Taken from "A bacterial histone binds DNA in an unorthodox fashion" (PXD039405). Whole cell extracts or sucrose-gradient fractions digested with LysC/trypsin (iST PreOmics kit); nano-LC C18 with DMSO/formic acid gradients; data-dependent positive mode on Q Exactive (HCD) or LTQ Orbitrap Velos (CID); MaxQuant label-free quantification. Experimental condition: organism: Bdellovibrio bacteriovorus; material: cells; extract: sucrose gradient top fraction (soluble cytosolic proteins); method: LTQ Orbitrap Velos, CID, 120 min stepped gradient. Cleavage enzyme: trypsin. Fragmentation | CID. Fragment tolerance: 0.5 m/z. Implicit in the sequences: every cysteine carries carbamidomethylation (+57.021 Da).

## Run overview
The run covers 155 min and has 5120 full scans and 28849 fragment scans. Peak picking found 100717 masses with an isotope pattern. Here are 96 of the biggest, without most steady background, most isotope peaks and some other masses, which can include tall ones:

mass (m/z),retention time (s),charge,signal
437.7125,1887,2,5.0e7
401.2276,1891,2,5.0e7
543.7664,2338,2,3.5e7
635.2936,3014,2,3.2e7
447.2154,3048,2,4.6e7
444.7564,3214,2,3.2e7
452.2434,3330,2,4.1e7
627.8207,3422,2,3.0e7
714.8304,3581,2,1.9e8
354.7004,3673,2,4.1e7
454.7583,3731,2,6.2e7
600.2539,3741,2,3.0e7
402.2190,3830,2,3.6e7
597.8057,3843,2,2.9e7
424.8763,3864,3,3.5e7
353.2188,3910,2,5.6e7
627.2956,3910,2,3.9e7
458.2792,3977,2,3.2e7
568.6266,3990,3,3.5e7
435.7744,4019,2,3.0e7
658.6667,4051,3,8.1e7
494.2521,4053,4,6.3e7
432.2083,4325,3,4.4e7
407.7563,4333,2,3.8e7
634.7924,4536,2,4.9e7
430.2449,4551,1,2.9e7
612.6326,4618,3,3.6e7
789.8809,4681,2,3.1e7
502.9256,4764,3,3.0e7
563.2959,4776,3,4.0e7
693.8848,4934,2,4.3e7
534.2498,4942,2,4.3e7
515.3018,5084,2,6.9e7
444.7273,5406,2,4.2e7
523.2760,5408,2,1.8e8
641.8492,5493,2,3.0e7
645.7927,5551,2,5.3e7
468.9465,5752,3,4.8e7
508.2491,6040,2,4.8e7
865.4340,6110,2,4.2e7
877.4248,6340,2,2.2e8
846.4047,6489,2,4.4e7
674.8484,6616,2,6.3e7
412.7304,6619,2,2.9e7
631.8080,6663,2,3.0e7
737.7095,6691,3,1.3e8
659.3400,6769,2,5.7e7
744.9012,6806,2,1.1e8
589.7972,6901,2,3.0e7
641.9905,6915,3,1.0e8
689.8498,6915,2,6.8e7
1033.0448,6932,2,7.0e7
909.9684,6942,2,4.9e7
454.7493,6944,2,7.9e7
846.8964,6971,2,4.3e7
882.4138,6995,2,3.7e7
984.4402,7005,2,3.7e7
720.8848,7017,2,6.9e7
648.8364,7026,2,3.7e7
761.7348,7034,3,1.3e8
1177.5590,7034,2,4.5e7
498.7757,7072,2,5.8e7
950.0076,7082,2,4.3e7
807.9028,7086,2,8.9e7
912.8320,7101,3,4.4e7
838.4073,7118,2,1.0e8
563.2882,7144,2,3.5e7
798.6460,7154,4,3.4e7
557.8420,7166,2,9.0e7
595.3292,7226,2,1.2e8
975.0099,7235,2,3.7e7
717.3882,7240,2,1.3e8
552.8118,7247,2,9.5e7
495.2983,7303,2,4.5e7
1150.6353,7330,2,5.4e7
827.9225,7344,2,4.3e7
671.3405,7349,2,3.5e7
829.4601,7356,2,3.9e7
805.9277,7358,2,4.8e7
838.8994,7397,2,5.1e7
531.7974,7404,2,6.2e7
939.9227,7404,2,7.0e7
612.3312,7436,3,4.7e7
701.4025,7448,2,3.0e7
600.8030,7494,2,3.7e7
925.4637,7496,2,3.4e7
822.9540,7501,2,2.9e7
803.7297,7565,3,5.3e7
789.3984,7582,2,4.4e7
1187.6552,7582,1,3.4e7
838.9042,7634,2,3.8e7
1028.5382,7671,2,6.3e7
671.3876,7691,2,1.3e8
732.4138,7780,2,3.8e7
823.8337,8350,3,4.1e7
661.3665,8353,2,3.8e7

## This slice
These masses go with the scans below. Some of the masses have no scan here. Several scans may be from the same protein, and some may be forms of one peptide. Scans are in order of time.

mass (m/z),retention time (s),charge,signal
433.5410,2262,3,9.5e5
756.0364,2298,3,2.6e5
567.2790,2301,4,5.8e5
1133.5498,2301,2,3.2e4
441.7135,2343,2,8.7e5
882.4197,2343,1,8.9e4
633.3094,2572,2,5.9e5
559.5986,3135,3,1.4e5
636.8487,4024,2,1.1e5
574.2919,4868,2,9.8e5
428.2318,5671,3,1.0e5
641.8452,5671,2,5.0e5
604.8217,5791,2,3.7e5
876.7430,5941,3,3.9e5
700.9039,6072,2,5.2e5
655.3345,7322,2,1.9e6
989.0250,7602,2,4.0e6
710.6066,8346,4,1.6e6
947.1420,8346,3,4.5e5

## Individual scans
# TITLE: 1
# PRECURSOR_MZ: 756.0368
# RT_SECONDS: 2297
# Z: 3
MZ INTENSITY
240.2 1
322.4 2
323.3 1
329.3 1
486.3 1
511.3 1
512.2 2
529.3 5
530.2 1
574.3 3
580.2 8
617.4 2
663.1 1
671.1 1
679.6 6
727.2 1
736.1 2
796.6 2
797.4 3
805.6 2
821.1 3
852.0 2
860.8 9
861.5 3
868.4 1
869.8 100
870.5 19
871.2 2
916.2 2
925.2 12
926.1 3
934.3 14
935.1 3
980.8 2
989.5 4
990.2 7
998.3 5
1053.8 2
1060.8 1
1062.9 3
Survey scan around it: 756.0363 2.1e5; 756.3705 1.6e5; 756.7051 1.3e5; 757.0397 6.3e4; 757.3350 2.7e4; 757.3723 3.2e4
Candidate: AAEQEPGILSQHHASGPGNTHK, 90%
From: Hydroxymethylbilane synthase (hemC, Q6MHU0)
What each peak is: {"797.4": "y8", "679.6": "y13^2+", "821.1": "y16^2+", "869.8": "y17^2+", "580.2": "y17^3+", "934.3": "y18^2+", "998.3": "y19^2+", "1062.9": "y20^2+", "529.3": "b5", "796.6": "b8", "925.2": "y18-H2O^2+", "860.8": "y17-H2O^2+ or y17-NH3^2+", "530.2": "b5 isotope"}

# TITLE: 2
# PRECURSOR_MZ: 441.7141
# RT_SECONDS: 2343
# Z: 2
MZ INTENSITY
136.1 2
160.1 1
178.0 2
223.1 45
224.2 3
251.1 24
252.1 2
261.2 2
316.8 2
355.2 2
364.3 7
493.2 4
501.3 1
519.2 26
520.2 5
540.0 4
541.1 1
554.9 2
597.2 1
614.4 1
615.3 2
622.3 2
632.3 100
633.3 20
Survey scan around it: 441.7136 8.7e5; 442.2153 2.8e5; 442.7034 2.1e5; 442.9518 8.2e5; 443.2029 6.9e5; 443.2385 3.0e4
Candidate: SYLEENK, 99%
From: Hydroxymethylbilane synthase (hemC, Q6MHU0)
What each peak is: {"261.2": "y2", "519.2": "y4", "632.3": "y5", "316.8": "y5^2+", "251.1": "b2", "364.3": "b3", "493.2": "b4", "622.3": "b5", "614.4": "y5-H2O", "223.1": "a2", "136.1": "Y immonium", "520.2": "y4 isotope", "633.3": "y5 isotope"}

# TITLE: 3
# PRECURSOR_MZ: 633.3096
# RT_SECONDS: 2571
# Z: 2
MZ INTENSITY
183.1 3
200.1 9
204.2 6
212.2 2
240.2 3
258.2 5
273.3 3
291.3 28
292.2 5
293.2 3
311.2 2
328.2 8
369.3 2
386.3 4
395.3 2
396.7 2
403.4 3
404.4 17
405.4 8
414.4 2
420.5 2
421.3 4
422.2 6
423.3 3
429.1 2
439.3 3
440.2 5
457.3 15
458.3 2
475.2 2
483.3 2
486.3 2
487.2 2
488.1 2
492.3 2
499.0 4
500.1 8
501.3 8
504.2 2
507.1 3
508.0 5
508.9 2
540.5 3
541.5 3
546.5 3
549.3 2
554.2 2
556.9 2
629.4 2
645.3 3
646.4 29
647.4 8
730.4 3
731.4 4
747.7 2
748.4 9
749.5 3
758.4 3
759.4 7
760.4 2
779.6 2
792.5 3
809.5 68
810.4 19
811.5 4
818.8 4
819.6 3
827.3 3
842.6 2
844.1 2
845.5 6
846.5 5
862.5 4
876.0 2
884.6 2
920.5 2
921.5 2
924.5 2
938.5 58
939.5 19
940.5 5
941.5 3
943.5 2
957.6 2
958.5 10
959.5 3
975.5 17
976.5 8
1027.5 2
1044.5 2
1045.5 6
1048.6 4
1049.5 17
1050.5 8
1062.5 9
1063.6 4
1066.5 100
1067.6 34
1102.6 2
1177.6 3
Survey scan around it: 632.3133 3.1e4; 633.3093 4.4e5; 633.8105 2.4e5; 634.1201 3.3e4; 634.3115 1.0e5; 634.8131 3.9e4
Candidate: AQQEYQNLSGK, 99%
From: Hydroxymethylbilane synthase (hemC, Q6MHU0)
What each peak is: {"204.2": "y2", "291.3": "y3", "404.4": "y4", "646.4": "y6", "809.5": "y7", "938.5": "y8", "1066.5": "y9", "200.1": "b2", "328.2": "b3", "457.3": "b4", "748.4": "b6", "862.5": "b7", "975.5": "b8", "1062.5": "b9", "273.3": "y3-H2O", "386.3": "y4-H2O", "629.4": "y6-NH3", "792.5": "y7-NH3", "920.5": "y8-H2O", "1048.6": "y9-H2O", "1049.5": "y9-NH3", "1177.6": "y10-NH3", "183.1": "b2-NH3", "311.2": "b3-NH3", "439.3": "b4-H2O", "440.2": "b4-NH3", "730.4": "b6-H2O", "731.4": "b6-NH3", "958.5": "b8-NH3", "1044.5": "b9-H2O", "1045.5": "b9-NH3", "1102.6": "b10-NH3", "458.3": "b4 isotope", "647.4": "y6 isotope", "749.5": "b6 isotope", "810.4": "y7 isotope", "939.5": "y8 isotope", "959.5": "b8-NH3 isotope", "976.5": "b8 isotope", "1050.5": "y9-NH3 isotope", "1063.6": "b9 isotope", "1067.6": "y9 isotope"}

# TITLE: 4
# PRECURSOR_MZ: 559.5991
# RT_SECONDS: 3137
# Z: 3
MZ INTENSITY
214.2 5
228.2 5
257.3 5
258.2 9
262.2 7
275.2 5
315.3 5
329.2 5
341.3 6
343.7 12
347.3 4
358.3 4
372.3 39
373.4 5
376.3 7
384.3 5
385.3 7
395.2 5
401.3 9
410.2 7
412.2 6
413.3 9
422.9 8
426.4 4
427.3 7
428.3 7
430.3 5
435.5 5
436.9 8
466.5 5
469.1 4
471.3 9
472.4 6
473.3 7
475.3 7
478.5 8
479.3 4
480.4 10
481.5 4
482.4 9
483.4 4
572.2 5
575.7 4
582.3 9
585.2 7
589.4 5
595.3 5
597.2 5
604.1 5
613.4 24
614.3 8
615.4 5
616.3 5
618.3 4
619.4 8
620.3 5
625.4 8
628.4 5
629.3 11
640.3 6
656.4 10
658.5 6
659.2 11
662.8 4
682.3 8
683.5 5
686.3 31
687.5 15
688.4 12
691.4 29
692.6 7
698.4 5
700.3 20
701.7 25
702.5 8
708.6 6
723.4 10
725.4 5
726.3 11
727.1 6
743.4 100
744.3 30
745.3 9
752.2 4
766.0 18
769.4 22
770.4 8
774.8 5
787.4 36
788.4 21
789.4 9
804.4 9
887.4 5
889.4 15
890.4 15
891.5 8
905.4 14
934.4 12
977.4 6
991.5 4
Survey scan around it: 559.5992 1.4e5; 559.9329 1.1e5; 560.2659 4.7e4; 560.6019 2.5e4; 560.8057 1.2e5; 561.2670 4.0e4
Candidate: ERDVLSSFGGGCHQK, 99%
From: Hydroxymethylbilane synthase (hemC, Q6MHU0)
What each peak is: {"275.2": "y2", "412.2": "y3", "572.2": "y4", "629.3": "y5", "686.3": "y6", "343.7": "y6^2+", "743.4": "y7", "372.3": "y7^2+", "977.4": "y9", "589.4": "y11^2+", "401.3": "b3", "613.4": "b5", "700.3": "b6", "787.4": "b7", "934.4": "b8", "991.5": "b9", "701.7": "b13^2+", "766.0": "b14^2+", "395.2": "y3-NH3", "726.3": "y7-NH3", "480.4": "y9-H2O^2+", "595.3": "b5-H2O", "682.3": "b6-H2O", "769.4": "b7-H2O", "258.2": "a2 or y2-NH3", "614.3": "b5 isotope", "687.5": "y6 isotope", "744.3": "y7 isotope", "788.4": "b7 isotope"}

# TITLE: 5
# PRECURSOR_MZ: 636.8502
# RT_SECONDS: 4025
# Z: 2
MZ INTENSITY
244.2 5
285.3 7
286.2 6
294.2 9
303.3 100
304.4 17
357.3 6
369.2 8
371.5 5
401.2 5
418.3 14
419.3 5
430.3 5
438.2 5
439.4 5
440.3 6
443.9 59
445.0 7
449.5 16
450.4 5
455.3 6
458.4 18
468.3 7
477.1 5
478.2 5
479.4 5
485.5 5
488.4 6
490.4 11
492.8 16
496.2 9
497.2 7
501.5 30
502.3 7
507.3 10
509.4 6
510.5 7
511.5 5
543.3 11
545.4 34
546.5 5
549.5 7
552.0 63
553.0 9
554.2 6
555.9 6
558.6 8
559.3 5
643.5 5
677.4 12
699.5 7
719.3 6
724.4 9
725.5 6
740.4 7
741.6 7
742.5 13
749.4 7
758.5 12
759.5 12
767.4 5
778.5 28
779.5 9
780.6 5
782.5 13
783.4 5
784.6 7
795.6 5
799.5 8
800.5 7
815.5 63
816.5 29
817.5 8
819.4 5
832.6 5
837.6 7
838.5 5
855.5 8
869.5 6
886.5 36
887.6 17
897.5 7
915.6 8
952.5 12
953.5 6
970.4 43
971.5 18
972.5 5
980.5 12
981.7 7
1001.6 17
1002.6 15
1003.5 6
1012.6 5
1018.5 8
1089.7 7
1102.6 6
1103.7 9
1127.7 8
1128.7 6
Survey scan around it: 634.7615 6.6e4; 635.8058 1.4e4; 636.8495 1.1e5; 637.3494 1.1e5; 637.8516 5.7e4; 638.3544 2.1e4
Candidate: GLTDAGQVLDKR, 99%
From: Hydroxymethylbilane synthase (hemC, Q6MHU0)
What each peak is: {"303.3": "y2", "418.3": "y3", "758.5": "y6", "815.5": "y7", "886.5": "y8", "443.9": "y8^2+", "1001.6": "y9", "501.5": "y9^2+", "1102.6": "y10", "552.0": "y10^2+", "458.4": "b5", "643.5": "b7", "742.5": "b8", "855.5": "b9", "970.4": "b10", "285.3": "y2-H2O", "740.4": "y6-H2O", "741.6": "y6-NH3", "869.5": "y8-NH3", "369.2": "b4-H2O", "440.3": "b5-H2O", "724.4": "b8-H2O", "952.5": "b10-H2O", "244.2": "a3", "430.3": "a5", "419.3": "y3 isotope", "816.5": "y7 isotope", "887.6": "y8 isotope", "971.5": "b10 isotope"}

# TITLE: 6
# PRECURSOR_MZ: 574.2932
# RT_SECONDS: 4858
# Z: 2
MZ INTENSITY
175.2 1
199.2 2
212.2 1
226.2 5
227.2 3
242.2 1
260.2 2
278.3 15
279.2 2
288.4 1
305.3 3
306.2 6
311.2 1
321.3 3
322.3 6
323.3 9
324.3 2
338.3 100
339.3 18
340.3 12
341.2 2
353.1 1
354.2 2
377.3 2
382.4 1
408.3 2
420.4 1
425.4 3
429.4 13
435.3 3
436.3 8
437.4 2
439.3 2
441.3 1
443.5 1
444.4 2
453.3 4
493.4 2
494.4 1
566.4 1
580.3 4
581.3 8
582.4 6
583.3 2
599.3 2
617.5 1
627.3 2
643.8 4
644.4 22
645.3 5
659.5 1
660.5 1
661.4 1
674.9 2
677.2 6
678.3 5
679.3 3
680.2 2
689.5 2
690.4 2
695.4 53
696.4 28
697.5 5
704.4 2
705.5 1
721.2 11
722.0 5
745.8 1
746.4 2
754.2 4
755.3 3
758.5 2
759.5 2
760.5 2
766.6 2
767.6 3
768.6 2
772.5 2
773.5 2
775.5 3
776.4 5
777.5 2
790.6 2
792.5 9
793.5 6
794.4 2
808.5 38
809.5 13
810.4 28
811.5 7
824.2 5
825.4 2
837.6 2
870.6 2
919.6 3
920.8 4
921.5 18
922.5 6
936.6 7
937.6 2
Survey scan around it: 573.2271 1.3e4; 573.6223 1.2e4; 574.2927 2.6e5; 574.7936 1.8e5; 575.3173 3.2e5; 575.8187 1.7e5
Candidate: NPQIEIDYR, 99%
From: Hydroxymethylbilane synthase (hemC, Q6MHU0)
What each peak is: {"338.3": "y2", "695.4": "y5", "808.5": "y6", "936.6": "y7", "582.4": "b5", "810.4": "b7", "321.3": "y2-NH3", "919.6": "y7-NH3", "322.3": "b3-H2O", "323.3": "b3-NH3", "436.3": "b4-NH3", "792.5": "b7-H2O", "437.4": "b4-NH3 isotope", "583.3": "b5 isotope", "696.4": "y5 isotope", "809.5": "y6 isotope", "811.5": "b7 isotope", "937.6": "y7 isotope"}

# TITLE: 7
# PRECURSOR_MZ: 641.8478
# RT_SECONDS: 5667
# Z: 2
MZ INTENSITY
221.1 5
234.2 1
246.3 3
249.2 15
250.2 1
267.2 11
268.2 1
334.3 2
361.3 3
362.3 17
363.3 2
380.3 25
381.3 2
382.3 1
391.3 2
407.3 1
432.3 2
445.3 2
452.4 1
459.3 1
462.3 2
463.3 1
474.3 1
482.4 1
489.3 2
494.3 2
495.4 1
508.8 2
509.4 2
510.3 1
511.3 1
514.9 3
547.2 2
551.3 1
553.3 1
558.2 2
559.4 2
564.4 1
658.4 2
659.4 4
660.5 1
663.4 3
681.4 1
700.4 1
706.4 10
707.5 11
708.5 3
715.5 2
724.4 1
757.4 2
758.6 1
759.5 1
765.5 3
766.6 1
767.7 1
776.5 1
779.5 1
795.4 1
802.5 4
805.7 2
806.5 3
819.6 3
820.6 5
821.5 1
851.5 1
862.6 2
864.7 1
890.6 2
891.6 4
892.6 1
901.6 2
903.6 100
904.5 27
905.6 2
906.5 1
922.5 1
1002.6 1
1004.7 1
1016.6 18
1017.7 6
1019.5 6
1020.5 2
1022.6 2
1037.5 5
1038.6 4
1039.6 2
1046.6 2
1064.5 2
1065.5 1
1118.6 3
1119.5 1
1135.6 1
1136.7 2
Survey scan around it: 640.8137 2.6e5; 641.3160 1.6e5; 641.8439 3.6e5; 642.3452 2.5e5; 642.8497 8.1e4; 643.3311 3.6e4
Candidate: EHLPFGLQDVK, 99%
From: Hydroxymethylbilane synthase (hemC, Q6MHU0)
What each peak is: {"246.3": "y2", "361.3": "y3", "489.3": "y4", "659.4": "y6", "806.5": "y7", "903.6": "y8", "1016.6": "y9", "267.2": "b2", "380.3": "b3", "1037.5": "b9", "249.2": "b2-H2O", "362.3": "b3-H2O", "663.4": "b6-H2O", "1019.5": "b9-H2O", "1118.6": "b10-H2O", "363.3": "b3-H2O isotope", "381.3": "b3 isotope", "660.5": "y6 isotope", "1017.7": "y9 isotope", "1038.6": "b9 isotope", "1119.5": "b10-H2O isotope"}

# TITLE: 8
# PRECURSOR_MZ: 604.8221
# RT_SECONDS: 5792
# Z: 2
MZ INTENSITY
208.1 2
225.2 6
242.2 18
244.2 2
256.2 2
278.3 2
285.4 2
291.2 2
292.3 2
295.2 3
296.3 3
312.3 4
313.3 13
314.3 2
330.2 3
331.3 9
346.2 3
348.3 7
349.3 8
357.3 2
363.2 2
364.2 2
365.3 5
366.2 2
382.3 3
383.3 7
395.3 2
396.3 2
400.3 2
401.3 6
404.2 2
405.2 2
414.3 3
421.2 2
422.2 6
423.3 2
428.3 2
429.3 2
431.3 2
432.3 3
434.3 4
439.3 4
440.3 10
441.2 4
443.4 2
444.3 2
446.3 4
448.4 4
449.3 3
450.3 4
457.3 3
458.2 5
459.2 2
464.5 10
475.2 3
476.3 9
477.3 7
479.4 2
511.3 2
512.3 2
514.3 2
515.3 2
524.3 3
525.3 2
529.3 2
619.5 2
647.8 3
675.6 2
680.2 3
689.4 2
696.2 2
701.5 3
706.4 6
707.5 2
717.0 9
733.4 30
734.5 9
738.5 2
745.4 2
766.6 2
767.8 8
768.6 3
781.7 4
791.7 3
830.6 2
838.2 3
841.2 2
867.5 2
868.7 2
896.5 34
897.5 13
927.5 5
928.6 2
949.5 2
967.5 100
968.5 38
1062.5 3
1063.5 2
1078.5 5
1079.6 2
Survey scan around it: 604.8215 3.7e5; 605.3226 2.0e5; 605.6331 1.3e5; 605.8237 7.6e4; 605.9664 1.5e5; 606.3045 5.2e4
Candidate: LQAYMVGDALK, 99%
From: Hydroxymethylbilane synthase (hemC, Q6MHU0)
What each peak is: {"331.3": "y3", "446.3": "y4", "733.4": "y7", "896.5": "y8", "967.5": "y9", "242.2": "b2", "476.3": "b4", "706.4": "b6", "1062.5": "b10", "1078.5": "y10-NH3", "225.2": "b2-NH3", "295.2": "b3-H2O", "458.2": "b4-H2O", "745.4": "b7-H2O", "448.4": "a4", "313.3": "b3 or y3-H2O", "707.5": "b6 isotope", "734.5": "y7 isotope", "897.5": "y8 isotope", "968.5": "y9 isotope", "1063.5": "b10 isotope", "1079.6": "y10-NH3 isotope"}

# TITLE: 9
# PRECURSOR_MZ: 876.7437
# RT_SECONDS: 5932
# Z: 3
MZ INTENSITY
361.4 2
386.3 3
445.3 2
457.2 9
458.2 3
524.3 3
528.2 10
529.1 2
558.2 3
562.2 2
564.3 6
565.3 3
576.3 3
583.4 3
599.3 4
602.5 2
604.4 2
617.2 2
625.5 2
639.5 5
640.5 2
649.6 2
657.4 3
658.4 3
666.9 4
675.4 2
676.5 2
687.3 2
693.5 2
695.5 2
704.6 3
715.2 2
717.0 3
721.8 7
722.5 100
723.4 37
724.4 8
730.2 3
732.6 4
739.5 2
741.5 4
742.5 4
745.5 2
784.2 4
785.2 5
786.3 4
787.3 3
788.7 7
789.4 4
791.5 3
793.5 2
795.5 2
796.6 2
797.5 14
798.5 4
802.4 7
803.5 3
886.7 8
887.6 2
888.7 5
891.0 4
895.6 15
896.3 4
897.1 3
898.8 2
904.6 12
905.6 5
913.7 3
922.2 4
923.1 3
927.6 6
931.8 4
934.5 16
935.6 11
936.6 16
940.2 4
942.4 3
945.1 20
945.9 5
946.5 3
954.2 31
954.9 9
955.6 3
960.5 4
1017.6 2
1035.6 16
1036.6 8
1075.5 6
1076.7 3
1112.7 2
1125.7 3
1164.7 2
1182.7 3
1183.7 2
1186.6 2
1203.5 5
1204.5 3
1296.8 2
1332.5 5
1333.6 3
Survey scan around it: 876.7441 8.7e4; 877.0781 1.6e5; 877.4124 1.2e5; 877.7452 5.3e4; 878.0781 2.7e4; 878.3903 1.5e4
Candidate: LSHEDGYASDQENM(+15.99)TLVPTYTLK, 99%
From: Hydroxymethylbilane synthase (hemC, Q6MHU0)
What each peak is: {"524.3": "y4", "722.5": "y6", "934.5": "y8", "1035.6": "y9", "1182.7": "y10", "1296.8": "y11", "802.4": "b7", "960.5": "b9", "1075.5": "b10", "1203.5": "b11", "1332.5": "b12", "797.5": "b14^2+", "904.6": "b16^2+", "954.2": "b17^2+", "1017.6": "y9-H2O", "1164.7": "y10-H2O", "942.4": "b9-H2O", "895.6": "b16-H2O^2+", "945.1": "b17-H2O^2+", "723.4": "y6 isotope", "935.6": "y8 isotope", "1036.6": "y9 isotope", "1183.7": "y10 isotope", "1204.5": "b11 isotope", "1333.6": "b12 isotope"}

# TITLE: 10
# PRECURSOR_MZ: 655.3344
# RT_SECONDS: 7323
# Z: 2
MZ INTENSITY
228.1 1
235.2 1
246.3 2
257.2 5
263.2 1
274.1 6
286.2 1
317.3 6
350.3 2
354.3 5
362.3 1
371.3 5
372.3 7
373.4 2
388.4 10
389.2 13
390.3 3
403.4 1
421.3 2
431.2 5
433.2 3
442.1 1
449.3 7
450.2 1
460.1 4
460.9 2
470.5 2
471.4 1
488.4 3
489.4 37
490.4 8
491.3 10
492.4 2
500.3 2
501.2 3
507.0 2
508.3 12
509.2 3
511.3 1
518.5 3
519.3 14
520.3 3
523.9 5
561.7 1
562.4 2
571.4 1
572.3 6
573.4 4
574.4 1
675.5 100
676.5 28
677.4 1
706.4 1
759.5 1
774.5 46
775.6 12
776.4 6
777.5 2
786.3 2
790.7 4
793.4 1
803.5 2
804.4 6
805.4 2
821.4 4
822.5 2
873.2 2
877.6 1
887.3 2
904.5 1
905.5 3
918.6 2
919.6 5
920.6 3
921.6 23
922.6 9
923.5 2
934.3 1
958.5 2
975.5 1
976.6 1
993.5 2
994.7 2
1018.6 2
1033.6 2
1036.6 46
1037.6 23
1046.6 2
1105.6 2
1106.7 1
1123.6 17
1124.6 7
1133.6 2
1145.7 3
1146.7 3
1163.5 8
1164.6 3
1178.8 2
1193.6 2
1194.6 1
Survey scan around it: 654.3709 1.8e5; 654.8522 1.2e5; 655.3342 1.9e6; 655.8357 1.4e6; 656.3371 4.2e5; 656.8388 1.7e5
Candidate: WSDFVWTAGLK, 99%
From: Hydroxymethylbilane synthase (hemC, Q6MHU0)
What each peak is: {"317.3": "y3", "388.4": "y4", "489.4": "y5", "675.5": "y6", "774.5": "y7", "921.6": "y8", "1036.6": "y9", "1123.6": "y10", "562.4": "y10^2+", "274.1": "b2", "389.2": "b3", "821.4": "b6", "257.2": "b2-NH3", "1145.7": "b10-H2O", "246.3": "a2", "508.3": "a4", "519.3": "b4-NH3 or y9^2+", "390.3": "b3 isotope", "490.4": "y5 isotope", "676.5": "y6 isotope", "775.6": "y7 isotope", "822.5": "b6 isotope", "922.6": "y8 isotope", "1037.6": "y9 isotope", "1124.6": "y10 isotope"}

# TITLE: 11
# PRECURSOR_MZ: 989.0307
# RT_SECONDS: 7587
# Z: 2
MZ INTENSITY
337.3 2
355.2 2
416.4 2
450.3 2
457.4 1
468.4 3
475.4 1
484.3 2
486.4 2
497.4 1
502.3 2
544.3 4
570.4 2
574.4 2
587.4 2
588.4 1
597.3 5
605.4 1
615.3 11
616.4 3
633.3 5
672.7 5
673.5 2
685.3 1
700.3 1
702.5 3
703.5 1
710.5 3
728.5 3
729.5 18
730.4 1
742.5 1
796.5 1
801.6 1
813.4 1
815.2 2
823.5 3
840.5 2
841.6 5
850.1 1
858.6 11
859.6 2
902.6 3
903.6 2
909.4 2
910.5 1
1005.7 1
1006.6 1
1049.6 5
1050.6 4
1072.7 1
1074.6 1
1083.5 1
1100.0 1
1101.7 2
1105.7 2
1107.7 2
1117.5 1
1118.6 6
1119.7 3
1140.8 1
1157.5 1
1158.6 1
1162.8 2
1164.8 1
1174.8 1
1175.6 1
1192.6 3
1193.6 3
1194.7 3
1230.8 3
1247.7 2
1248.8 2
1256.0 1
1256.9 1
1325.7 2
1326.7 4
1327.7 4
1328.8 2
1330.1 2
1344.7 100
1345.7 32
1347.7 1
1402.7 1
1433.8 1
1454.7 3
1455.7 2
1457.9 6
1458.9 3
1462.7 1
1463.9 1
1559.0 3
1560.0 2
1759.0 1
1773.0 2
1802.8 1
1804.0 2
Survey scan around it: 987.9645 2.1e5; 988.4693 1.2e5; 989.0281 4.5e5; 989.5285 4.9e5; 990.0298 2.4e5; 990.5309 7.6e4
Candidate: LFSATLPEFLEGQQQLR, 99%
From: Hydroxymethylbilane synthase (hemC, Q6MHU0)
What each peak is: {"544.3": "y4", "729.5": "y6", "858.6": "y7", "1118.6": "y9", "1247.7": "y10", "1344.7": "y11", "1457.9": "y12", "1559.0": "y13", "633.3": "b6", "1119.7": "b10", "1248.8": "b11", "1326.7": "y11-H2O", "702.5": "a7", "615.3": "b6-H2O or y10-H2O^2+", "1345.7": "y11 isotope", "1458.9": "y12 isotope", "1560.0": "y13 isotope"}

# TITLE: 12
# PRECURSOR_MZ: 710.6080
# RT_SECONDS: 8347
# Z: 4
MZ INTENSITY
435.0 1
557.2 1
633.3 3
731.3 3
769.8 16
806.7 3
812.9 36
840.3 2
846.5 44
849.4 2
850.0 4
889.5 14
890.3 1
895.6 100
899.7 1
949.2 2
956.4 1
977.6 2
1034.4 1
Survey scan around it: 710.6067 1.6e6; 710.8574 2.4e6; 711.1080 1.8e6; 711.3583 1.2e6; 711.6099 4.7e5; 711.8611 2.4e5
Candidate: GVFTEDFFGELLRDETDLVVHSWK, 90%
From: Hydroxymethylbilane synthase (hemC, Q6MHU0)
What each peak is: {"633.3": "y16^3+", "731.3": "y18^3+", "769.8": "y19^3+", "812.9": "y20^3+", "846.5": "y21^3+", "895.6": "y22^3+", "889.5": "y22-H2O^3+ or y22-NH3^3+"}

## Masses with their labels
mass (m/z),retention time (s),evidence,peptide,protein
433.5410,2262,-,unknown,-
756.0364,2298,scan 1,AAEQEPGILSQHHASGPGNTHK,hemC
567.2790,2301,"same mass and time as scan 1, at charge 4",AAEQEPGILSQHHASGPGNTHK,hemC
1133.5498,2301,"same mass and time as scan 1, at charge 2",AAEQEPGILSQHHASGPGNTHK,hemC
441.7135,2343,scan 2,SYLEENK,hemC
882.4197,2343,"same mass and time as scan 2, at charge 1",SYLEENK,hemC
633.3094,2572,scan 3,AQQEYQNLSGK,hemC
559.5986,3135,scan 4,ERDVLSSFGGGCHQK,hemC
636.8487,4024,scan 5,GLTDAGQVLDKR,hemC
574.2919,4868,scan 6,NPQIEIDYR,hemC
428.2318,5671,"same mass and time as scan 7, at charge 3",EHLPFGLQDVK,hemC
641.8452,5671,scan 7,EHLPFGLQDVK,hemC
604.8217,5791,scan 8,LQAYMVGDALK,hemC
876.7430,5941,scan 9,LSHEDGYASDQENM(+15.99)TLVPTYTLK,hemC
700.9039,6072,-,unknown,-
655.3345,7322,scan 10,WSDFVWTAGLK,hemC
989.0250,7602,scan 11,LFSATLPEFLEGQQQLR,hemC
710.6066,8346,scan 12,GVFTEDFFGELLRDETDLVVHSWK,hemC
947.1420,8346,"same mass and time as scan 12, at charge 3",GVFTEDFFGELLRDETDLVVHSWK,hemC

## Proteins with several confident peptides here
- Scans 1, 2, 3, 4, 5, 6, 7, 8, 9, 10, 11 and 12: 12 peptides of Hydroxymethylbilane synthase (hemC, Q6MHU0). These scans cover residues 15-25, 28-36, 57-80, 140-150, 184-200, 255-269, 287-298, 352-362, 402-435, 449-470 and 474-480 of its 502 residues.